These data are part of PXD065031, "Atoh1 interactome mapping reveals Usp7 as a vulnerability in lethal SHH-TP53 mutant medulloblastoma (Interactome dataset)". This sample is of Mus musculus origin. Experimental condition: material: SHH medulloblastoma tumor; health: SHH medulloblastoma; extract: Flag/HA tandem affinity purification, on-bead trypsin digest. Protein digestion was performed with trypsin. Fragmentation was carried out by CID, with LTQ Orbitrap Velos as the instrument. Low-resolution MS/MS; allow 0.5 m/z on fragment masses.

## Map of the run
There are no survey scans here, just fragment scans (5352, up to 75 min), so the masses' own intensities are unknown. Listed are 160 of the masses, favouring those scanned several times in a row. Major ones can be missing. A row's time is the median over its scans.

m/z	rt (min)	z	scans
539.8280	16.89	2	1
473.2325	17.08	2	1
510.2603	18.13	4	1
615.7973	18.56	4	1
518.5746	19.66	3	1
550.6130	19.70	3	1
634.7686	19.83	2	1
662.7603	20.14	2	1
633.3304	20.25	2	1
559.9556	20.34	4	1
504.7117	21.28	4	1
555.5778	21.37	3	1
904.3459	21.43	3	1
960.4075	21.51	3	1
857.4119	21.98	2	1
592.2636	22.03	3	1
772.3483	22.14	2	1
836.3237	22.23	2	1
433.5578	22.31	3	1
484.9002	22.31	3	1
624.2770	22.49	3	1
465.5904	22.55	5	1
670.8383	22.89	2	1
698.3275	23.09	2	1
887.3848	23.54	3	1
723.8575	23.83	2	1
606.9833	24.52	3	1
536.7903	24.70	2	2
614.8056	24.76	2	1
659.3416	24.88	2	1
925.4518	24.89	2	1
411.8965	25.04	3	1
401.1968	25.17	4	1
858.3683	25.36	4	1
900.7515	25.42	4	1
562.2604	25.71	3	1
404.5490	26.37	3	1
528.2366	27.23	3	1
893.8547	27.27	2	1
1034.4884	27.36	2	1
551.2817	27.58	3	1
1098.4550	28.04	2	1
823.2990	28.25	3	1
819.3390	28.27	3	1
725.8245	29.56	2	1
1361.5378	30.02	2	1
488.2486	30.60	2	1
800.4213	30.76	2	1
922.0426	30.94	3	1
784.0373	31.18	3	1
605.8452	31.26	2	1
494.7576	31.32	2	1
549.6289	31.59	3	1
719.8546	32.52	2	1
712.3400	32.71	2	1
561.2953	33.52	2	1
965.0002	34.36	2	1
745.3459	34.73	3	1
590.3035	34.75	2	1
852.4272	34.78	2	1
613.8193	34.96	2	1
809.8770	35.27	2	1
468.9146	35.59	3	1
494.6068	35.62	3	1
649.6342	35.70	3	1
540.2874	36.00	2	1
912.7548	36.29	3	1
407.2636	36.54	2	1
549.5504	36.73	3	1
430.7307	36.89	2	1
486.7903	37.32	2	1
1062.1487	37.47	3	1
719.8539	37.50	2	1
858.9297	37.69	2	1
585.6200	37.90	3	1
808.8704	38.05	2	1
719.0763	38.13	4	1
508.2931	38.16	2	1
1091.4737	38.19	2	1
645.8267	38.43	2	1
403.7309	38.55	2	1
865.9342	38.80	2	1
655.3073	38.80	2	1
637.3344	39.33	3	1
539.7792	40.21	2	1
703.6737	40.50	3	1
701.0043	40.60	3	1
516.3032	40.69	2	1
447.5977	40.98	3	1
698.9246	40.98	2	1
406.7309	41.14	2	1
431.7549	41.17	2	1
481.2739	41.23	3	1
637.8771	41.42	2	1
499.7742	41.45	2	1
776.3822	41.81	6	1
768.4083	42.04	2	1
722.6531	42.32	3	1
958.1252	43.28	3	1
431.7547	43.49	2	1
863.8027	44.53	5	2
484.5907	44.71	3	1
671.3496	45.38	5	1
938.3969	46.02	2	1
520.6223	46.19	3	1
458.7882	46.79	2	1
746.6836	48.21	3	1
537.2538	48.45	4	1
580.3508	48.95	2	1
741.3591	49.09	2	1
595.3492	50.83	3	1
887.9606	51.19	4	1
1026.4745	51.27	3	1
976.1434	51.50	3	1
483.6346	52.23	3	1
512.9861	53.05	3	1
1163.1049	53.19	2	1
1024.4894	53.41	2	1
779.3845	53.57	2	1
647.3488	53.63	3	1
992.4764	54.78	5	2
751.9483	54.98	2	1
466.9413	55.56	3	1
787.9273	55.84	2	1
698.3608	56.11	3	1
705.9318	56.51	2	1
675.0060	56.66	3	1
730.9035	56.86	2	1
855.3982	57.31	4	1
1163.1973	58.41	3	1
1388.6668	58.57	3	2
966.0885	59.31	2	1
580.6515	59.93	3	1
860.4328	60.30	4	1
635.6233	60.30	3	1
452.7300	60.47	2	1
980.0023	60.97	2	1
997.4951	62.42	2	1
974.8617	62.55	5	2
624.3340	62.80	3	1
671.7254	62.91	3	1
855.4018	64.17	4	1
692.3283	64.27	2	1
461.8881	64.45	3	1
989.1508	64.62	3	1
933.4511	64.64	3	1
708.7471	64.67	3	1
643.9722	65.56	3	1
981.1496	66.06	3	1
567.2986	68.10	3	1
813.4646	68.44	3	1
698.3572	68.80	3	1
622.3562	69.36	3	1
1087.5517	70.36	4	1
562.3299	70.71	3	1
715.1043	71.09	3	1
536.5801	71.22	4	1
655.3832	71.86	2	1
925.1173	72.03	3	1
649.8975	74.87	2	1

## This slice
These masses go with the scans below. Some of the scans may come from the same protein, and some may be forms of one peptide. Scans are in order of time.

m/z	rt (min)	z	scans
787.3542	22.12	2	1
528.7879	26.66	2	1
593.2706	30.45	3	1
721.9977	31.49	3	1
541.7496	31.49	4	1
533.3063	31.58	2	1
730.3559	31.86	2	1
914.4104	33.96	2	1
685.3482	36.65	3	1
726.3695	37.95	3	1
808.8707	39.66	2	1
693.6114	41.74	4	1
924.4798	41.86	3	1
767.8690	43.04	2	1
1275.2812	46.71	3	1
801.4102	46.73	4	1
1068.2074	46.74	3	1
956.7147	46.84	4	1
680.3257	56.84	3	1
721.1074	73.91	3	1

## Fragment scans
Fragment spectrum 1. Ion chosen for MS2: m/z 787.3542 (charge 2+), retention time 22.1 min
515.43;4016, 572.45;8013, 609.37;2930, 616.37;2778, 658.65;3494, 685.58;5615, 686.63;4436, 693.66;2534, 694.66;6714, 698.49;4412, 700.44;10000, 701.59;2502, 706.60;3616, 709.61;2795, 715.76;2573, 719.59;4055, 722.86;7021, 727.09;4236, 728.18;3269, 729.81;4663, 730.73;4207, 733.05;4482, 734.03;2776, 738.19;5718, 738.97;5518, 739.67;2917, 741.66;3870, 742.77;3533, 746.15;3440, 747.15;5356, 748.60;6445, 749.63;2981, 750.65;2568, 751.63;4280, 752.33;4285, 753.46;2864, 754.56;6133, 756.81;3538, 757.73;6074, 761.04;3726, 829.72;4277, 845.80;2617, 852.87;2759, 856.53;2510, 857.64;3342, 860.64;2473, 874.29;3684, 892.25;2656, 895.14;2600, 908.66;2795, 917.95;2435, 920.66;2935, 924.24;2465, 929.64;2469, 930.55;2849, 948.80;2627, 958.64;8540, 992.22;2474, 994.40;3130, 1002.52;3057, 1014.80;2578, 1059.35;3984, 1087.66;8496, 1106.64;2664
Ranked matches: {"GEDGQEEEGAGPATVK": "90%"}
Fragment annotation: 515.43 -> y5+; 572.45 -> y6+; 616.37 -> b6+; 694.66 -> y14++; 700.44 -> y8+; 701.59 -> y8+ 13C; 829.72 -> y9+; 856.53 -> b8-H2O+; 874.29 -> b8+; 958.64 -> y10+; 1002.52 -> b10+; 1059.35 -> b11+; 1087.66 -> y11+

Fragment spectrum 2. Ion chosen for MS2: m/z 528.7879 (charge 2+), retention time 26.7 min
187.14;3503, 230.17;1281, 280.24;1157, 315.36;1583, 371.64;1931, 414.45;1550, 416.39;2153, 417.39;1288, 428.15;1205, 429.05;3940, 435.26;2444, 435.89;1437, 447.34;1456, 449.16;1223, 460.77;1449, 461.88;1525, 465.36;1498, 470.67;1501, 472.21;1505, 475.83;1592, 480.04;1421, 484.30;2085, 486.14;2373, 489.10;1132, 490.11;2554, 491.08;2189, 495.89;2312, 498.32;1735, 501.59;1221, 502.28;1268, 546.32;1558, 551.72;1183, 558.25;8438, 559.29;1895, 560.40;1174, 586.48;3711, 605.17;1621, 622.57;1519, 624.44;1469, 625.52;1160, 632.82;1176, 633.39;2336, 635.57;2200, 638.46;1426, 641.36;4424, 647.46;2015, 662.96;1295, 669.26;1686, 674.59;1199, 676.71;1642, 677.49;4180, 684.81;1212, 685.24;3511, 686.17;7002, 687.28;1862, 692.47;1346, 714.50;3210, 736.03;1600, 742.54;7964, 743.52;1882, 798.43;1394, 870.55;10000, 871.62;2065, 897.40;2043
Ranked matches: {"DAQGALIPSGK": "85%", "something else": "15%"}
Fragment annotation: 187.14 -> b2+; 315.36 -> b3+; 435.89 -> y9++; 669.26 -> b7+; 685.24 -> y7+; 742.54 -> y8+; 743.52 -> y8+ 13C; 870.55 -> y9+; 871.62 -> y9+ 13C

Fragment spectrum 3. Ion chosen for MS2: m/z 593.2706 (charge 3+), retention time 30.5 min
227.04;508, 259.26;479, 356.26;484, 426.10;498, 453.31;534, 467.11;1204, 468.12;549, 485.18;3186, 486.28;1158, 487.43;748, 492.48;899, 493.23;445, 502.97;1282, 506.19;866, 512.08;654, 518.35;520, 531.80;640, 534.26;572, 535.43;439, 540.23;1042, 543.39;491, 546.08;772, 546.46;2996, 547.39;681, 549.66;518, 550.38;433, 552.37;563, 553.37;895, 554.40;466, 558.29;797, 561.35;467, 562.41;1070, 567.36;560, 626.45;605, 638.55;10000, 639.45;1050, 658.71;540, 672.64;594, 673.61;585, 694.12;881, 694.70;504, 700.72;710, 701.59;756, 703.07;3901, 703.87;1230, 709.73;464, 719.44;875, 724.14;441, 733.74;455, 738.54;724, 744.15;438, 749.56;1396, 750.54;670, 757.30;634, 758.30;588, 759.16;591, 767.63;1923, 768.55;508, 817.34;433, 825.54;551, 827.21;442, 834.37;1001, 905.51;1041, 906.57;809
Ranked matches: {"EDEEIASVADAEEDKK": "90%"}
Fragment annotation: 453.31 -> y8++; 485.18 -> b4-H2O+; 486.28 -> b4-H2O+ 13C; 502.97 -> y9++; 546.46 -> y10++; 638.55 -> y12++; 703.07 -> y13++; 719.44 -> y6+; 767.63 -> y14++; 834.37 -> y7+; 905.51 -> y8+

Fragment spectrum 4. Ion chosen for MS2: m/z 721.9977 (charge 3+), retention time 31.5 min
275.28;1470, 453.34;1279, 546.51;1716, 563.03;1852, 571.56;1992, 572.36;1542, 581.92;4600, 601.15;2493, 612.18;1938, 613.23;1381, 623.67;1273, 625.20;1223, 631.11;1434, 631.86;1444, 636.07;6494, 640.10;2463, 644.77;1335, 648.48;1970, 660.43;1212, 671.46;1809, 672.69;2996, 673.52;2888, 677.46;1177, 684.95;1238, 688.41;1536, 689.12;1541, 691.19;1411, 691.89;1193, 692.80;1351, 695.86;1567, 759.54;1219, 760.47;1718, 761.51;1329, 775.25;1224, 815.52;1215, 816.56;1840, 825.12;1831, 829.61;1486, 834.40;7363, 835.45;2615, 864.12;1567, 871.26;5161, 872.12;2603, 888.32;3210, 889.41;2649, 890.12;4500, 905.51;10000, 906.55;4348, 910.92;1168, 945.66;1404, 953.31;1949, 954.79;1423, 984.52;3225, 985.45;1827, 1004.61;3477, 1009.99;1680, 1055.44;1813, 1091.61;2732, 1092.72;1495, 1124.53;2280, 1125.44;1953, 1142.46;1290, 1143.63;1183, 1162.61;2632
Relative to scan 3, this peptide measures about 386.18 Da heavier. Recurring here: that scan's y7+, y8+, y8++ and y10++.
Ranked matches: {"EEKEDEEIASVADAEEDKK": "99%"}
Fragment annotation: 275.28 -> y2+; 453.34 -> y8++; 546.51 -> y10++; 581.92 -> y11++; 636.07 -> y17+++; 648.48 -> y5+; 760.47 -> b6+; 825.12 -> y15++; 834.40 -> y7+; 835.45 -> y7+ 13C; 888.32 -> b16++; 905.51 -> y8+; 906.55 -> y8+ 13C; 945.66 -> b17++; 984.52 -> b8-H2O+; 1004.61 -> y9+; 1091.61 -> y10+; 1092.72 -> y10+ 13C; 1162.61 -> y11+

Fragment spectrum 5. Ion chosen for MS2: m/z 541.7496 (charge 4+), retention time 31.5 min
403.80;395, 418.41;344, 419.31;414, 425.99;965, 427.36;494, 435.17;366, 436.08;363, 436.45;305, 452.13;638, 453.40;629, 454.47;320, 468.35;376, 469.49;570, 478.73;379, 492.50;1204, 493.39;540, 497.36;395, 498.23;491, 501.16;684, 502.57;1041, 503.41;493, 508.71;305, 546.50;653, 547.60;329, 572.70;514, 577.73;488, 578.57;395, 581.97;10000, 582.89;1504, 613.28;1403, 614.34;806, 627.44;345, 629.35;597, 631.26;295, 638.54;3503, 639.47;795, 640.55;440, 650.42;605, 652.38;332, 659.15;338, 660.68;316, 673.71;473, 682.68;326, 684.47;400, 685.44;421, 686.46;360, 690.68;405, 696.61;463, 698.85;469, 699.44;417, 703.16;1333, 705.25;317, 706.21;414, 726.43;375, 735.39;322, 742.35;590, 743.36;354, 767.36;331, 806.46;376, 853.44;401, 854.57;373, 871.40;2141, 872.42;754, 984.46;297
Compared with scan 3, this peptide measures about 386.18 Da heavier. The peaks in common include scan 3's y9++, y12++ and y13++.
Ranked matches: {"EEKEDEEIASVADAEEDKK": "90%"}
Fragment annotation: 425.99 -> y12+++; 502.57 -> y9++; 581.97 -> y11++; 613.28 -> b5-H2O+; 638.54 -> y12++; 703.16 -> y13++; 871.40 -> b7-H2O+; 872.42 -> b7-H2O+ 13C

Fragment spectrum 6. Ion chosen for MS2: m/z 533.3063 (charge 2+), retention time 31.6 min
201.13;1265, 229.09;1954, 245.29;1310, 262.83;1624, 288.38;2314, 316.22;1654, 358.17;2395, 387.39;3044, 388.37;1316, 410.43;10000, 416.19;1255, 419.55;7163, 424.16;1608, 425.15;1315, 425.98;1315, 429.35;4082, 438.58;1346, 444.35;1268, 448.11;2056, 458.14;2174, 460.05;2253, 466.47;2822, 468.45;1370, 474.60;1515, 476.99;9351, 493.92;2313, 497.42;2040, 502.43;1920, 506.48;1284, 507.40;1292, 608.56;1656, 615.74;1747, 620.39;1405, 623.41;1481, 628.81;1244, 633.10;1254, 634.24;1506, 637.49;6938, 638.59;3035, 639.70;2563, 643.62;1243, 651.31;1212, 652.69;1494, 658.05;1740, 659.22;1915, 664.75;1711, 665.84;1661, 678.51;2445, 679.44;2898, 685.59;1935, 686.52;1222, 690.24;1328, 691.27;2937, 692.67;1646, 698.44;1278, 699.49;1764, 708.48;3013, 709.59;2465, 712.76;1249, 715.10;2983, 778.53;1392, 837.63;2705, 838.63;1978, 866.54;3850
Ranked matches: {"LDEAIHVLR": "99%"}
Fragment annotation: 201.13 -> a2+; 229.09 -> b2+; 288.38 -> y2+; 358.17 -> b3+; 387.39 -> y3+; 419.55 -> y7++; 429.35 -> b4+; 476.99 -> y8++; 507.40 -> y4-NH3+; 637.49 -> y5+; 638.59 -> y5+ 13C; 679.44 -> b6+; 708.48 -> y6+; 778.53 -> b7+; 837.63 -> y7+

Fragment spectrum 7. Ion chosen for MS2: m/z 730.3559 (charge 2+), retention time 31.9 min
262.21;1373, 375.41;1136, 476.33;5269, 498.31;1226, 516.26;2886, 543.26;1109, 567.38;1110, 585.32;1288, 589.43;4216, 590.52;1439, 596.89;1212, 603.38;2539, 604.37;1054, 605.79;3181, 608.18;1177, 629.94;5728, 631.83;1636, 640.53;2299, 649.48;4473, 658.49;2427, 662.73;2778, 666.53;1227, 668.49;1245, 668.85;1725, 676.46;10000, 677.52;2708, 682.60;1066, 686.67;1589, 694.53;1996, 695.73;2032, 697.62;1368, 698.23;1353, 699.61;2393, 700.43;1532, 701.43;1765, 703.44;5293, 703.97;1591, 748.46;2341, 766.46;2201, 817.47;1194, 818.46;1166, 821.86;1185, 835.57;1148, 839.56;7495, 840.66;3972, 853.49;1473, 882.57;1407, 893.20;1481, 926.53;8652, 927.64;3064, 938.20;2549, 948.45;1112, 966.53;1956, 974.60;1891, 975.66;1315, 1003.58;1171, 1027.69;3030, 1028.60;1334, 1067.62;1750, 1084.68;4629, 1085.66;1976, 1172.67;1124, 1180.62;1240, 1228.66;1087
Ranked matches: {"SGSGSGTSYSLTISR": "99%"}
Fragment annotation: 262.21 -> y2+; 375.41 -> y3+; 476.33 -> y4+; 516.26 -> b7-H2O+; 589.43 -> y5+; 590.52 -> y5+ 13C; 603.38 -> b8-H2O+; 604.37 -> b8-H2O+ 13C; 658.49 -> y6-H2O+ or y13++; 676.46 -> y6+; 677.52 -> y6+ 13C; 839.56 -> y7+; 840.66 -> y7+ 13C; 926.53 -> y8+; 927.64 -> y8+ 13C; 966.53 -> b11-H2O+; 1027.69 -> y9+; 1028.60 -> y9+ 13C; 1067.62 -> y10-NH3+ or b12-H2O+; 1084.68 -> y10+; 1085.66 -> y10+ 13C; 1180.62 -> b13-H2O+; 1228.66 -> y12+

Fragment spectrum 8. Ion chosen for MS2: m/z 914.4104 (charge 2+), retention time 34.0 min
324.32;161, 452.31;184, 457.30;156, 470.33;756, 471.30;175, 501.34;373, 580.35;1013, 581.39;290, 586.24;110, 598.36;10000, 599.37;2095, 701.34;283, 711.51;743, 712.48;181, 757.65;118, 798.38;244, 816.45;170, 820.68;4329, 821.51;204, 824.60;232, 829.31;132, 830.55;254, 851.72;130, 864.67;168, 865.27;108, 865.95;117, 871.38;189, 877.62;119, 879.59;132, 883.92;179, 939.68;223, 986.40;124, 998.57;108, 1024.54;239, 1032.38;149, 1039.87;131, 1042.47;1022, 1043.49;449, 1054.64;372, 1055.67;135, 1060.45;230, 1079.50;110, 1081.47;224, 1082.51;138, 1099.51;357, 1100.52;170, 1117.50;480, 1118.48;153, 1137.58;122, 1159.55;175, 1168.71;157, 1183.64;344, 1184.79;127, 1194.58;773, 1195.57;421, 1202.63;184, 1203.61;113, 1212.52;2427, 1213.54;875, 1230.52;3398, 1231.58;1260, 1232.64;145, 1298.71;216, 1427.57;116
Ranked matches: {"TSPDEDEDDLLPPEQK": "99%"}
Fragment annotation: 470.33 -> y8++; 501.34 -> y4+; 580.35 -> y5-H2O+; 598.36 -> y5+; 599.37 -> y5+ 13C; 711.51 -> y6+; 712.48 -> y6+ 13C; 820.68 -> y14++; 824.60 -> y7+; 939.68 -> y8+; 1054.64 -> y9+; 1055.67 -> y9+ 13C; 1099.51 -> b10-H2O+; 1100.52 -> b10-H2O+ 13C; 1117.50 -> b10+; 1118.48 -> b10+ 13C; 1183.64 -> y10+; 1184.79 -> y10+ 13C; 1212.52 -> b11-H2O+; 1213.54 -> b11-H2O+ 13C; 1230.52 -> b11+; 1231.58 -> b11+ 13C; 1298.71 -> y11+

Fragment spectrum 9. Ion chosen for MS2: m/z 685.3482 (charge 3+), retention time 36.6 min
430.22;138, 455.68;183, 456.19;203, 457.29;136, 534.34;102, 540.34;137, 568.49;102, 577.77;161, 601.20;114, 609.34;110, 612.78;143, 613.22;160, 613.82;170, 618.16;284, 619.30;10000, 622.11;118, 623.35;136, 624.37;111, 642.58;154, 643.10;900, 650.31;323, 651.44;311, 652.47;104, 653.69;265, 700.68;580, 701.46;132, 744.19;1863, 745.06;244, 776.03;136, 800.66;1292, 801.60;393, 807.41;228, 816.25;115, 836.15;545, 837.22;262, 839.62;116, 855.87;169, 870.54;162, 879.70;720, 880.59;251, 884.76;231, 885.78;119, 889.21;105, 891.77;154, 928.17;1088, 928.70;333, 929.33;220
Ranked matches: {"AGAPSALSPNYDAGLHGLQSK": "90%"}
Fragment annotation: 619.30 -> y18+++; 643.10 -> y12-H2O++ or y19+++; 700.68 -> y13++; 744.19 -> y14++; 800.66 -> y15++; 836.15 -> y16++; 879.70 -> y17++; 928.17 -> y18++

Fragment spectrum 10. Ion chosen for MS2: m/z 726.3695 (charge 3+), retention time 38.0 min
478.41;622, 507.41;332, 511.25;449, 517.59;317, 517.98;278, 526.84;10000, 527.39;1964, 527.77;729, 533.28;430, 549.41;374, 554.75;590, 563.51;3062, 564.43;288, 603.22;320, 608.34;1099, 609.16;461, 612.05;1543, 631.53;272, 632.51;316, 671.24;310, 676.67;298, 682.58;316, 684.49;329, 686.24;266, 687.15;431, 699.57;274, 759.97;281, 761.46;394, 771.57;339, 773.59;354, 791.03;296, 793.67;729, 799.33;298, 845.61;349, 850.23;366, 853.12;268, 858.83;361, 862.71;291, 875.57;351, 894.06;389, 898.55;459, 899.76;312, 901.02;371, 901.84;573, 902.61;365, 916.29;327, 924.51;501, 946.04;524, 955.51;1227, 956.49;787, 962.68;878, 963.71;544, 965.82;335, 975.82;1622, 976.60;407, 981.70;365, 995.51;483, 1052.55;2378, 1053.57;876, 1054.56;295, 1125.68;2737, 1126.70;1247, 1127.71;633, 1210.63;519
Ranked matches: {"KVPPGLPSSVYPPSSGDSYSR": "90%"}
Fragment annotation: 526.84 -> y10++; 563.51 -> b11++; 608.34 -> y11++; 612.05 -> b12++; 684.49 -> y6+; 845.61 -> b9-H2O+; 955.51 -> y9+; 956.49 -> y9+ 13C; 962.68 -> b10+; 963.71 -> b10+ 13C; 975.82 -> y19++; 1052.55 -> y10+; 1053.57 -> y10+ 13C; 1125.68 -> b11+; 1126.70 -> b11+ 13C

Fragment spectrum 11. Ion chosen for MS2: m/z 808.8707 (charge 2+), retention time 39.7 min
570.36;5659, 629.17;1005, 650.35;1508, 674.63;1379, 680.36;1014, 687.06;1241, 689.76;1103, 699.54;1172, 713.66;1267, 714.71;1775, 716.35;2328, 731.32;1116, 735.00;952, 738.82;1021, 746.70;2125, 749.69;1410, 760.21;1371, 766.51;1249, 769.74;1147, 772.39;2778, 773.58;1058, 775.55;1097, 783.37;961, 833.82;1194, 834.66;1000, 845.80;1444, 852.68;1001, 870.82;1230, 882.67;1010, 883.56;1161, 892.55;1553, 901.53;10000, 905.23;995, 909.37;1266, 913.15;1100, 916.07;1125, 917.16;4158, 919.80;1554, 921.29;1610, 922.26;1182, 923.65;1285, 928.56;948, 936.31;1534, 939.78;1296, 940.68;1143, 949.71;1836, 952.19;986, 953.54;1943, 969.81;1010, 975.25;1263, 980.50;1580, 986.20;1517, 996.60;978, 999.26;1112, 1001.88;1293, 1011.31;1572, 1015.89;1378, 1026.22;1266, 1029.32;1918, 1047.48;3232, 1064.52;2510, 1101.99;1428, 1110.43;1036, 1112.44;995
Ranked matches: {"SSSQYYPSFPSNPR": "60%", "something else": "40%"}
Fragment annotation: 570.36 -> y5+; 716.35 -> b6+; 901.53 -> y8+; 1047.48 -> b9+; 1064.52 -> y9+

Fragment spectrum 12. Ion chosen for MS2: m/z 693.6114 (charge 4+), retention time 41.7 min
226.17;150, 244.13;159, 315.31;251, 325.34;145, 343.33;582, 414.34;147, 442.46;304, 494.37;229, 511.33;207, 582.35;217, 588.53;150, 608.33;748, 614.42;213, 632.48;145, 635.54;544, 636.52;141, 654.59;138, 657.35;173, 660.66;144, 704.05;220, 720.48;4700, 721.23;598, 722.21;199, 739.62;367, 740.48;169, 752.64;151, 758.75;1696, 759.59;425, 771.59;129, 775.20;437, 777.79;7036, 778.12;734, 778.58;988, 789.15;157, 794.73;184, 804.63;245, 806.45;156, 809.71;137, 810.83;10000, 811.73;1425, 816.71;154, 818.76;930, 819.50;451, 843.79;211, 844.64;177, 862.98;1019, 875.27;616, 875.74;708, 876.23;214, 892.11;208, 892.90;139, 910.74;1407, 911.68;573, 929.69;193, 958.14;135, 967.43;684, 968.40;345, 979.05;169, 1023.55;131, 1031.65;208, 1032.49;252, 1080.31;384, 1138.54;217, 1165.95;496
Ranked matches: {"VSGVVGDPQLALSAAHPGLGEAHNPAGHL": "99%"}
Fragment annotation: 343.33 -> b4+; 442.46 -> b5+; 494.37 -> y5+; 608.33 -> y6+; 614.42 -> b7+; 635.54 -> y13++; 704.05 -> y14++; 720.48 -> y22+++; 739.62 -> y15++; 758.75 -> y23+++; 775.20 -> y16++; 777.79 -> y24+++; 810.83 -> y25+++; 818.76 -> y17++; 910.74 -> y19++

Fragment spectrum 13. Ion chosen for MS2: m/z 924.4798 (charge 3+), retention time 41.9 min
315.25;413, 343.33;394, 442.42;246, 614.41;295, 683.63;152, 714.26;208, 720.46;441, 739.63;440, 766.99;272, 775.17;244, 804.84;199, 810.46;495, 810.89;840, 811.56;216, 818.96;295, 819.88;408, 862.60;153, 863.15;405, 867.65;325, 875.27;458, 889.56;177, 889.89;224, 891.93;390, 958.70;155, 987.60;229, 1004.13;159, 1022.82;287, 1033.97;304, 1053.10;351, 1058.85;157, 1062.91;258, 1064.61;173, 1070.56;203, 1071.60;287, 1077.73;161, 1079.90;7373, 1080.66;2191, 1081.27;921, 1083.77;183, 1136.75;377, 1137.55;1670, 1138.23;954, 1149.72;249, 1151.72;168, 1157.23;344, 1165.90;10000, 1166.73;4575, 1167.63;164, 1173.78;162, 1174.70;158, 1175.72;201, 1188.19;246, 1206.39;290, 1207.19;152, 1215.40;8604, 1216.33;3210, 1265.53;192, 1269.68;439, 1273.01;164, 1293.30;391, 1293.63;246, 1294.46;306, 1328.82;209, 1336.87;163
Same neutral mass as scan 12, in a different charge state and at about the same time. The peaks in common include scan 12's b4+, b5+, b7+, y15++, y16++ and y25+++.
Ranked matches: {"VSGVVGDPQLALSAAHPGLGEAHNPAGHL": "90%"}
Fragment annotation: 343.33 -> b4+; 442.42 -> b5+; 614.41 -> b7+; 739.63 -> y15++; 775.17 -> y16++; 810.89 -> y25+++; 1079.90 -> y22++; 1136.75 -> b12+; 1137.55 -> y23++; 1165.90 -> y24++; 1188.19 -> b25++; 1215.40 -> y25++; 1269.68 -> y13+; 1293.30 -> y27++

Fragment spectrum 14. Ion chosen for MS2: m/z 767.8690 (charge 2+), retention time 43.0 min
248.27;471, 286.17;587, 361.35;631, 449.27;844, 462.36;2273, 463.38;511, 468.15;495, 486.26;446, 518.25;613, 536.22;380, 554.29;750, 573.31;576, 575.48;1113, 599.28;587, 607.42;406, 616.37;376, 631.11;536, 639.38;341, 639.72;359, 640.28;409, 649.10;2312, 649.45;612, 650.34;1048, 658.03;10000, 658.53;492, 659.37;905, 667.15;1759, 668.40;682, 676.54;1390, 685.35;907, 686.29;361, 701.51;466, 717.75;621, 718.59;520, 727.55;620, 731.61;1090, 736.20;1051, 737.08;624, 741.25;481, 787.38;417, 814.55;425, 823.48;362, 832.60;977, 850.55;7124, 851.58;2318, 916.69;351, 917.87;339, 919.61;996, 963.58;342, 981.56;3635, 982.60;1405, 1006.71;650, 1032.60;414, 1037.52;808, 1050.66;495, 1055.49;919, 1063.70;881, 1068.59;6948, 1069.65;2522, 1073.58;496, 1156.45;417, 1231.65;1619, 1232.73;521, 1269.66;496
Ranked matches: {"DSTYSMSSTLTLTK": "99%"}
Fragment annotation: 248.27 -> y2+; 286.17 -> b3-H2O+; 361.35 -> y3+; 449.27 -> b4-H2O+; 462.36 -> y4+; 463.38 -> y4+ 13C; 536.22 -> b5-H2O+; 554.29 -> b5+; 575.48 -> y5+; 616.37 -> y11++; 658.03 -> y12-H2O++; 659.37 -> y6-NH3+; 667.15 -> y12++ or b6-H2O+; 676.54 -> y6+; 685.35 -> b6+; 686.29 -> b6+ 13C; 832.60 -> y8-H2O+; 850.55 -> y8+; 851.58 -> y8+ 13C; 963.58 -> y9-H2O+; 981.56 -> y9+; 982.60 -> y9+ 13C; 1050.66 -> y10-H2O+; 1055.49 -> b10-H2O+; 1068.59 -> y10+; 1069.65 -> y10+ 13C; 1073.58 -> b10+; 1156.45 -> b11-H2O+; 1231.65 -> y11+; 1232.73 -> y11+ 13C; 1269.66 -> b12-H2O+

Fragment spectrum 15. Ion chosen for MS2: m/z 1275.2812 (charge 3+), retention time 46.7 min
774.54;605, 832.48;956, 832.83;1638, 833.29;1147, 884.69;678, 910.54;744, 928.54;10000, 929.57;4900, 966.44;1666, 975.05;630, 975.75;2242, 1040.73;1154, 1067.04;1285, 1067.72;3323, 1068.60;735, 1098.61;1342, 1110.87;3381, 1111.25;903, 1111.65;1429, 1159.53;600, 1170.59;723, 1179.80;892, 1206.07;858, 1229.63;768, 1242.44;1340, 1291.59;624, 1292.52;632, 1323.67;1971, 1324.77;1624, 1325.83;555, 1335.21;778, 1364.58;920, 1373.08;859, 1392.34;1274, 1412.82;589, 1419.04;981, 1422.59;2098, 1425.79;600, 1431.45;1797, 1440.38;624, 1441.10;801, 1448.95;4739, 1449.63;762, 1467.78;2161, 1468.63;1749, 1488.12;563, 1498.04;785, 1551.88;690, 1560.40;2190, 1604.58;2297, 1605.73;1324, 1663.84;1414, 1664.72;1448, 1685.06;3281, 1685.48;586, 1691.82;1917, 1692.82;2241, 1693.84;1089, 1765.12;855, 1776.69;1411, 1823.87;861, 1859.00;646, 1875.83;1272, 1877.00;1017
Ranked matches: {"ALASIYSPDHSSNNFSPSPSTPVGSPQGLPGTSQWPR": "90%"}
Fragment annotation: 774.54 -> y6+; 832.48 -> y16++; 910.54 -> y8-H2O+; 928.54 -> y8+; 929.57 -> y8+ 13C; 975.05 -> y19++; 1067.04 -> y21++; 1098.61 -> y10+; 1110.87 -> y22++; 1229.63 -> b12+; 1323.67 -> y12+; 1324.77 -> y12+ 13C; 1392.34 -> b28++; 1448.95 -> b29++; 1467.78 -> y14+; 1468.63 -> y14+ 13C; 1663.84 -> y16+; 1664.72 -> y16+ 13C; 1685.06 -> y32++; 1691.82 -> b16+; 1692.82 -> b16+ 13C; 1875.83 -> b18+

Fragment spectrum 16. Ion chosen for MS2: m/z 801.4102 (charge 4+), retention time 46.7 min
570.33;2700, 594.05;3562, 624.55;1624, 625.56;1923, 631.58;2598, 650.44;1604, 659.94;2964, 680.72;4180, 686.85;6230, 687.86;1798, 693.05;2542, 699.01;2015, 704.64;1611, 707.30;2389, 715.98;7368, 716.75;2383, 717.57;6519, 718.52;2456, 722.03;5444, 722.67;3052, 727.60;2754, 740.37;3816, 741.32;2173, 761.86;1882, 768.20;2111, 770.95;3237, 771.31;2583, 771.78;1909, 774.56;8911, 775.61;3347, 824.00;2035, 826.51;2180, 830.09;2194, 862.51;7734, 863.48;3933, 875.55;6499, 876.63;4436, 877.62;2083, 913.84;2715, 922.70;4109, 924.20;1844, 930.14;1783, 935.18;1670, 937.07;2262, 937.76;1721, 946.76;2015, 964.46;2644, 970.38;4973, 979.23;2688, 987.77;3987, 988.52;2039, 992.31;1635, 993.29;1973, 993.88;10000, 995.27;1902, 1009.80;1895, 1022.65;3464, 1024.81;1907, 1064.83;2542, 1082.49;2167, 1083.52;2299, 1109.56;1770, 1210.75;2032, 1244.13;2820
Ranked matches: {"SHAVGTASDLHGLLPGHGALTTSFTGPMSLGGR": "99%"}
Fragment annotation: 594.05 -> b19+++; 624.55 -> b7+; 680.72 -> b14++; 717.57 -> y7+; 718.52 -> y7+ 13C; 774.56 -> y8+; 775.61 -> y8+ 13C; 826.51 -> b9+; 875.55 -> y9+; 876.63 -> y9+ 13C; 922.70 -> y19++; 937.76 -> b20-H2O++; 946.76 -> b20++; 979.23 -> y20++; 993.88 -> y31+++; 1022.65 -> y10+; 1109.56 -> y11+; 1210.75 -> y12+

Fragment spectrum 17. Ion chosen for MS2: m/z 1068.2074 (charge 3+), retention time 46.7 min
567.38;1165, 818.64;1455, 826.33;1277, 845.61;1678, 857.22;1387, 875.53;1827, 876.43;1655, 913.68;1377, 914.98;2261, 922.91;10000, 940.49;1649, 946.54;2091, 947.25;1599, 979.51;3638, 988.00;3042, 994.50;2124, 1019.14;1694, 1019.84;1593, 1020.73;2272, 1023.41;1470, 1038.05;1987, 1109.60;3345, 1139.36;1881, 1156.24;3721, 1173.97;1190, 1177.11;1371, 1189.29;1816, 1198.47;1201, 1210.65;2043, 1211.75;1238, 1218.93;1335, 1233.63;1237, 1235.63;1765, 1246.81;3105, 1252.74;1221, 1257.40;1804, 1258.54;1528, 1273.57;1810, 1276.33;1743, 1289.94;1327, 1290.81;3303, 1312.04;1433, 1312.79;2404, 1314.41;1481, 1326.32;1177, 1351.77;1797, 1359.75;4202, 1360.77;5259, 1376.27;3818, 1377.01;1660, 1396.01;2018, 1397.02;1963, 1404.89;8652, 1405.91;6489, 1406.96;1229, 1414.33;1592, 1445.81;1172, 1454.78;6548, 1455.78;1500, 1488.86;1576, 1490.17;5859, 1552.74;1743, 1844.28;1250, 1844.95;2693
Same neutral mass as scan 16, at another charge and at about the same time. Shared peaks include that scan's b20++, y9+, y11+, y12+ and y19++.
Ranked matches: {"SHAVGTASDLHGLLPGHGALTTSFTGPMSLGGR": "90%"}
Fragment annotation: 567.38 -> b12++; 826.33 -> b9+ or b17++; 845.61 -> y17++ or b18-H2O++; 875.53 -> y9+; 913.68 -> y19-H2O++; 922.91 -> y19++; 946.54 -> b20++; 1109.60 -> y11+; 1189.29 -> y24++; 1210.65 -> y12+; 1211.75 -> y12+ 13C; 1246.81 -> y25++ or b13+; 1359.75 -> b14+; 1376.27 -> y28++; 1404.89 -> y29++; 1490.17 -> y31++; 1552.74 -> y16+

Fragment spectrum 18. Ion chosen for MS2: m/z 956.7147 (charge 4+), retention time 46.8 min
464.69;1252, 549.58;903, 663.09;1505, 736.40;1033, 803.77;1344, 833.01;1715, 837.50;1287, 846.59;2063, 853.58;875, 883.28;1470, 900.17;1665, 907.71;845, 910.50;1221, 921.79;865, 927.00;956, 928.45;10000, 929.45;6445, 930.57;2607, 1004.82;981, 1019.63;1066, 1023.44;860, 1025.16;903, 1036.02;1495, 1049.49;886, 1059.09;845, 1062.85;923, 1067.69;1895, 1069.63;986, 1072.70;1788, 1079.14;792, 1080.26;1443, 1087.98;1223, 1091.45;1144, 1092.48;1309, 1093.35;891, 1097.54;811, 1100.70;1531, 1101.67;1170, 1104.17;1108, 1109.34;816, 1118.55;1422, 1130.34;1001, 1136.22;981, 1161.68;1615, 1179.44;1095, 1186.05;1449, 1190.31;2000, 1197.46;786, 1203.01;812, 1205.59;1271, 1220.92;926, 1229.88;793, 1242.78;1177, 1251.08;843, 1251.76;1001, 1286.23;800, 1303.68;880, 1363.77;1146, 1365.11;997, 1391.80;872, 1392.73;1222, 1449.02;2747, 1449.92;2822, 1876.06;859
Ranked matches: {"ALASIYSPDHSSNNFSPSPSTPVGSPQGLPGTSQWPR": "90%"}
Fragment annotation: 464.69 -> y8++; 846.59 -> b16++; 910.50 -> y8-H2O+; 928.45 -> y8+; 929.45 -> y8+ 13C; 1023.44 -> y9-H2O+; 1179.44 -> b23++; 1251.08 -> b25++; 1363.77 -> b27++; 1449.02 -> b29++

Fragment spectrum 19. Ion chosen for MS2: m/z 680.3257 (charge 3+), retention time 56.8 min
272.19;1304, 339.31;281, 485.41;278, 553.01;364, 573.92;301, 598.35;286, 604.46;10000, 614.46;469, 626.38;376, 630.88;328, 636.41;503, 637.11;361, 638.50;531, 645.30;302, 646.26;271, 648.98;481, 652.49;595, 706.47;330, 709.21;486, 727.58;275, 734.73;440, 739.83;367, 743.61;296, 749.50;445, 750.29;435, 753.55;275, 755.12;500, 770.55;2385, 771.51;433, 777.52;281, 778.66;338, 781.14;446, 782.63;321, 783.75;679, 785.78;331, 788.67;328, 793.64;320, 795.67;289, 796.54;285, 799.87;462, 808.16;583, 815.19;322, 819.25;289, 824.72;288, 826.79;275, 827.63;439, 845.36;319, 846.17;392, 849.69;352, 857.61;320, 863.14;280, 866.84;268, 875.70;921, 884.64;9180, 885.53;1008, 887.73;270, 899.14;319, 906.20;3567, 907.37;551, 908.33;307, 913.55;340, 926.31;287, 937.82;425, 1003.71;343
Ranked matches: no reliable match

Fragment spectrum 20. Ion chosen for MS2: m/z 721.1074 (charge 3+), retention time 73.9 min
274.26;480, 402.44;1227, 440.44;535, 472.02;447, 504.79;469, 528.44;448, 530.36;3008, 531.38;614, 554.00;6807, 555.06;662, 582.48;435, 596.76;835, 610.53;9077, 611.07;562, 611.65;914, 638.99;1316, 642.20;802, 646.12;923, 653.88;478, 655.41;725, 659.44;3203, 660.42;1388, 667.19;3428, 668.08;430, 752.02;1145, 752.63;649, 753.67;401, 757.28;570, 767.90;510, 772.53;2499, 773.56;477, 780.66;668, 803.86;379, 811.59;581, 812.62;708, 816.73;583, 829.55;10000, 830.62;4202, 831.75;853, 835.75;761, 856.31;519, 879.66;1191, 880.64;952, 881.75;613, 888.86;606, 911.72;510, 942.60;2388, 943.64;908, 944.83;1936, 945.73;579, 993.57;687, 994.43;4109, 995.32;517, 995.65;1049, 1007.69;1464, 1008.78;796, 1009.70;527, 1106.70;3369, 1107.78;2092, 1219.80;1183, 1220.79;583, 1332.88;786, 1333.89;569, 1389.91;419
Ranked matches: {"LLILQQAVQVILGLEQQVR": "99%"}
Fragment annotation: 274.26 -> y2+; 402.44 -> y3+; 472.02 -> y8++; 528.44 -> y9++; 530.36 -> y4+; 531.38 -> y4+ 13C; 554.00 -> b10++; 610.53 -> b11++; 642.20 -> y11++; 659.44 -> y5+; 660.42 -> y5+ 13C; 667.19 -> b12++; 752.02 -> b14++; 772.53 -> y6+; 773.56 -> y6+ 13C; 780.66 -> b7+; 811.59 -> y7-H2O+; 816.73 -> b15++; 829.55 -> y7+; 830.62 -> y7+ 13C; 879.66 -> b8+; 911.72 -> y16++; 942.60 -> y8+; 943.64 -> y8+ 13C; 944.83 -> b17++; 994.43 -> b18++; 1007.69 -> b9+; 1008.78 -> b9+ 13C; 1106.70 -> b10+; 1107.78 -> b10+ 13C; 1219.80 -> b11+; 1220.79 -> b11+ 13C; 1332.88 -> b12+; 1333.89 -> b12+ 13C; 1389.91 -> b13+

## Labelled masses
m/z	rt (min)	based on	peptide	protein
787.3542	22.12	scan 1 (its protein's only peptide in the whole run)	GEDGQEEEGAGPATVK	Zbtb17 (rests on one peptide)
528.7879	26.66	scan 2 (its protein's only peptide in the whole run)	DAQGALIPSGK	Zan (rests on one peptide)
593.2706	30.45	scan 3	EDEEIASVADAEEDKK	Tcf3
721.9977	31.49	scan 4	EEKEDEEIASVADAEEDKK	Tcf3
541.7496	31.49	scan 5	EEKEDEEIASVADAEEDKK	Tcf3
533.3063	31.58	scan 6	LDEAIHVLR	Tcf3
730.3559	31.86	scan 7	SGSGSGTSYSLTISR	a variant or close relative of Anti-colorectal carcinoma light chain (Q7TS98)
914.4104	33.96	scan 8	TSPDEDEDDLLPPEQK	Tcf3
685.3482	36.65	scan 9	AGAPSALSPNYDAGLHGLQSK	a variant or close relative of Tcf3
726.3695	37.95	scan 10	KVPPGLPSSVYPPSSGDSYSR	Tcf3
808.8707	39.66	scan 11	SSSQYYPSFPSNPR (uncertain)	Tcf3, if the peptide is right
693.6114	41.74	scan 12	VSGVVGDPQLALSAAHPGLGEAHNPAGHL	Tcf3
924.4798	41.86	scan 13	VSGVVGDPQLALSAAHPGLGEAHNPAGHL	Tcf3
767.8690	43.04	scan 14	DSTYSMSSTLTLTK	Anti-colorectal carcinoma light chain (Q7TS98)
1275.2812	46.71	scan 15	ALASIYSPDHSSNNFSPSPSTPVGSPQGLPGTSQWPR	Tcf3
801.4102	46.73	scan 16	SHAVGTASDLHGLLPGHGALTTSFTGPMSLGGR	Tcf3
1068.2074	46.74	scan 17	SHAVGTASDLHGLLPGHGALTTSFTGPMSLGGR	Tcf3
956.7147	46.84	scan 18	ALASIYSPDHSSNNFSPSPSTPVGSPQGLPGTSQWPR	Tcf3
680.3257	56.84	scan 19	not assigned	-
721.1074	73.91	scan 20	LLILQQAVQVILGLEQQVR	a variant or close relative of Tcf3

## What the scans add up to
- Scans 3, 4, 5, 6, 8, 9, 10, 12, 13, 15, 16, 17, 18 and 20: 10 peptides of Transcription factor E2-alpha (Tcf3, P15806) or of its close relatives. Scan 11 may belong here too.
- Scans 7 and 14: 2 peptides of Anti-colorectal carcinoma light chain (Q7TS98) or of its close relatives.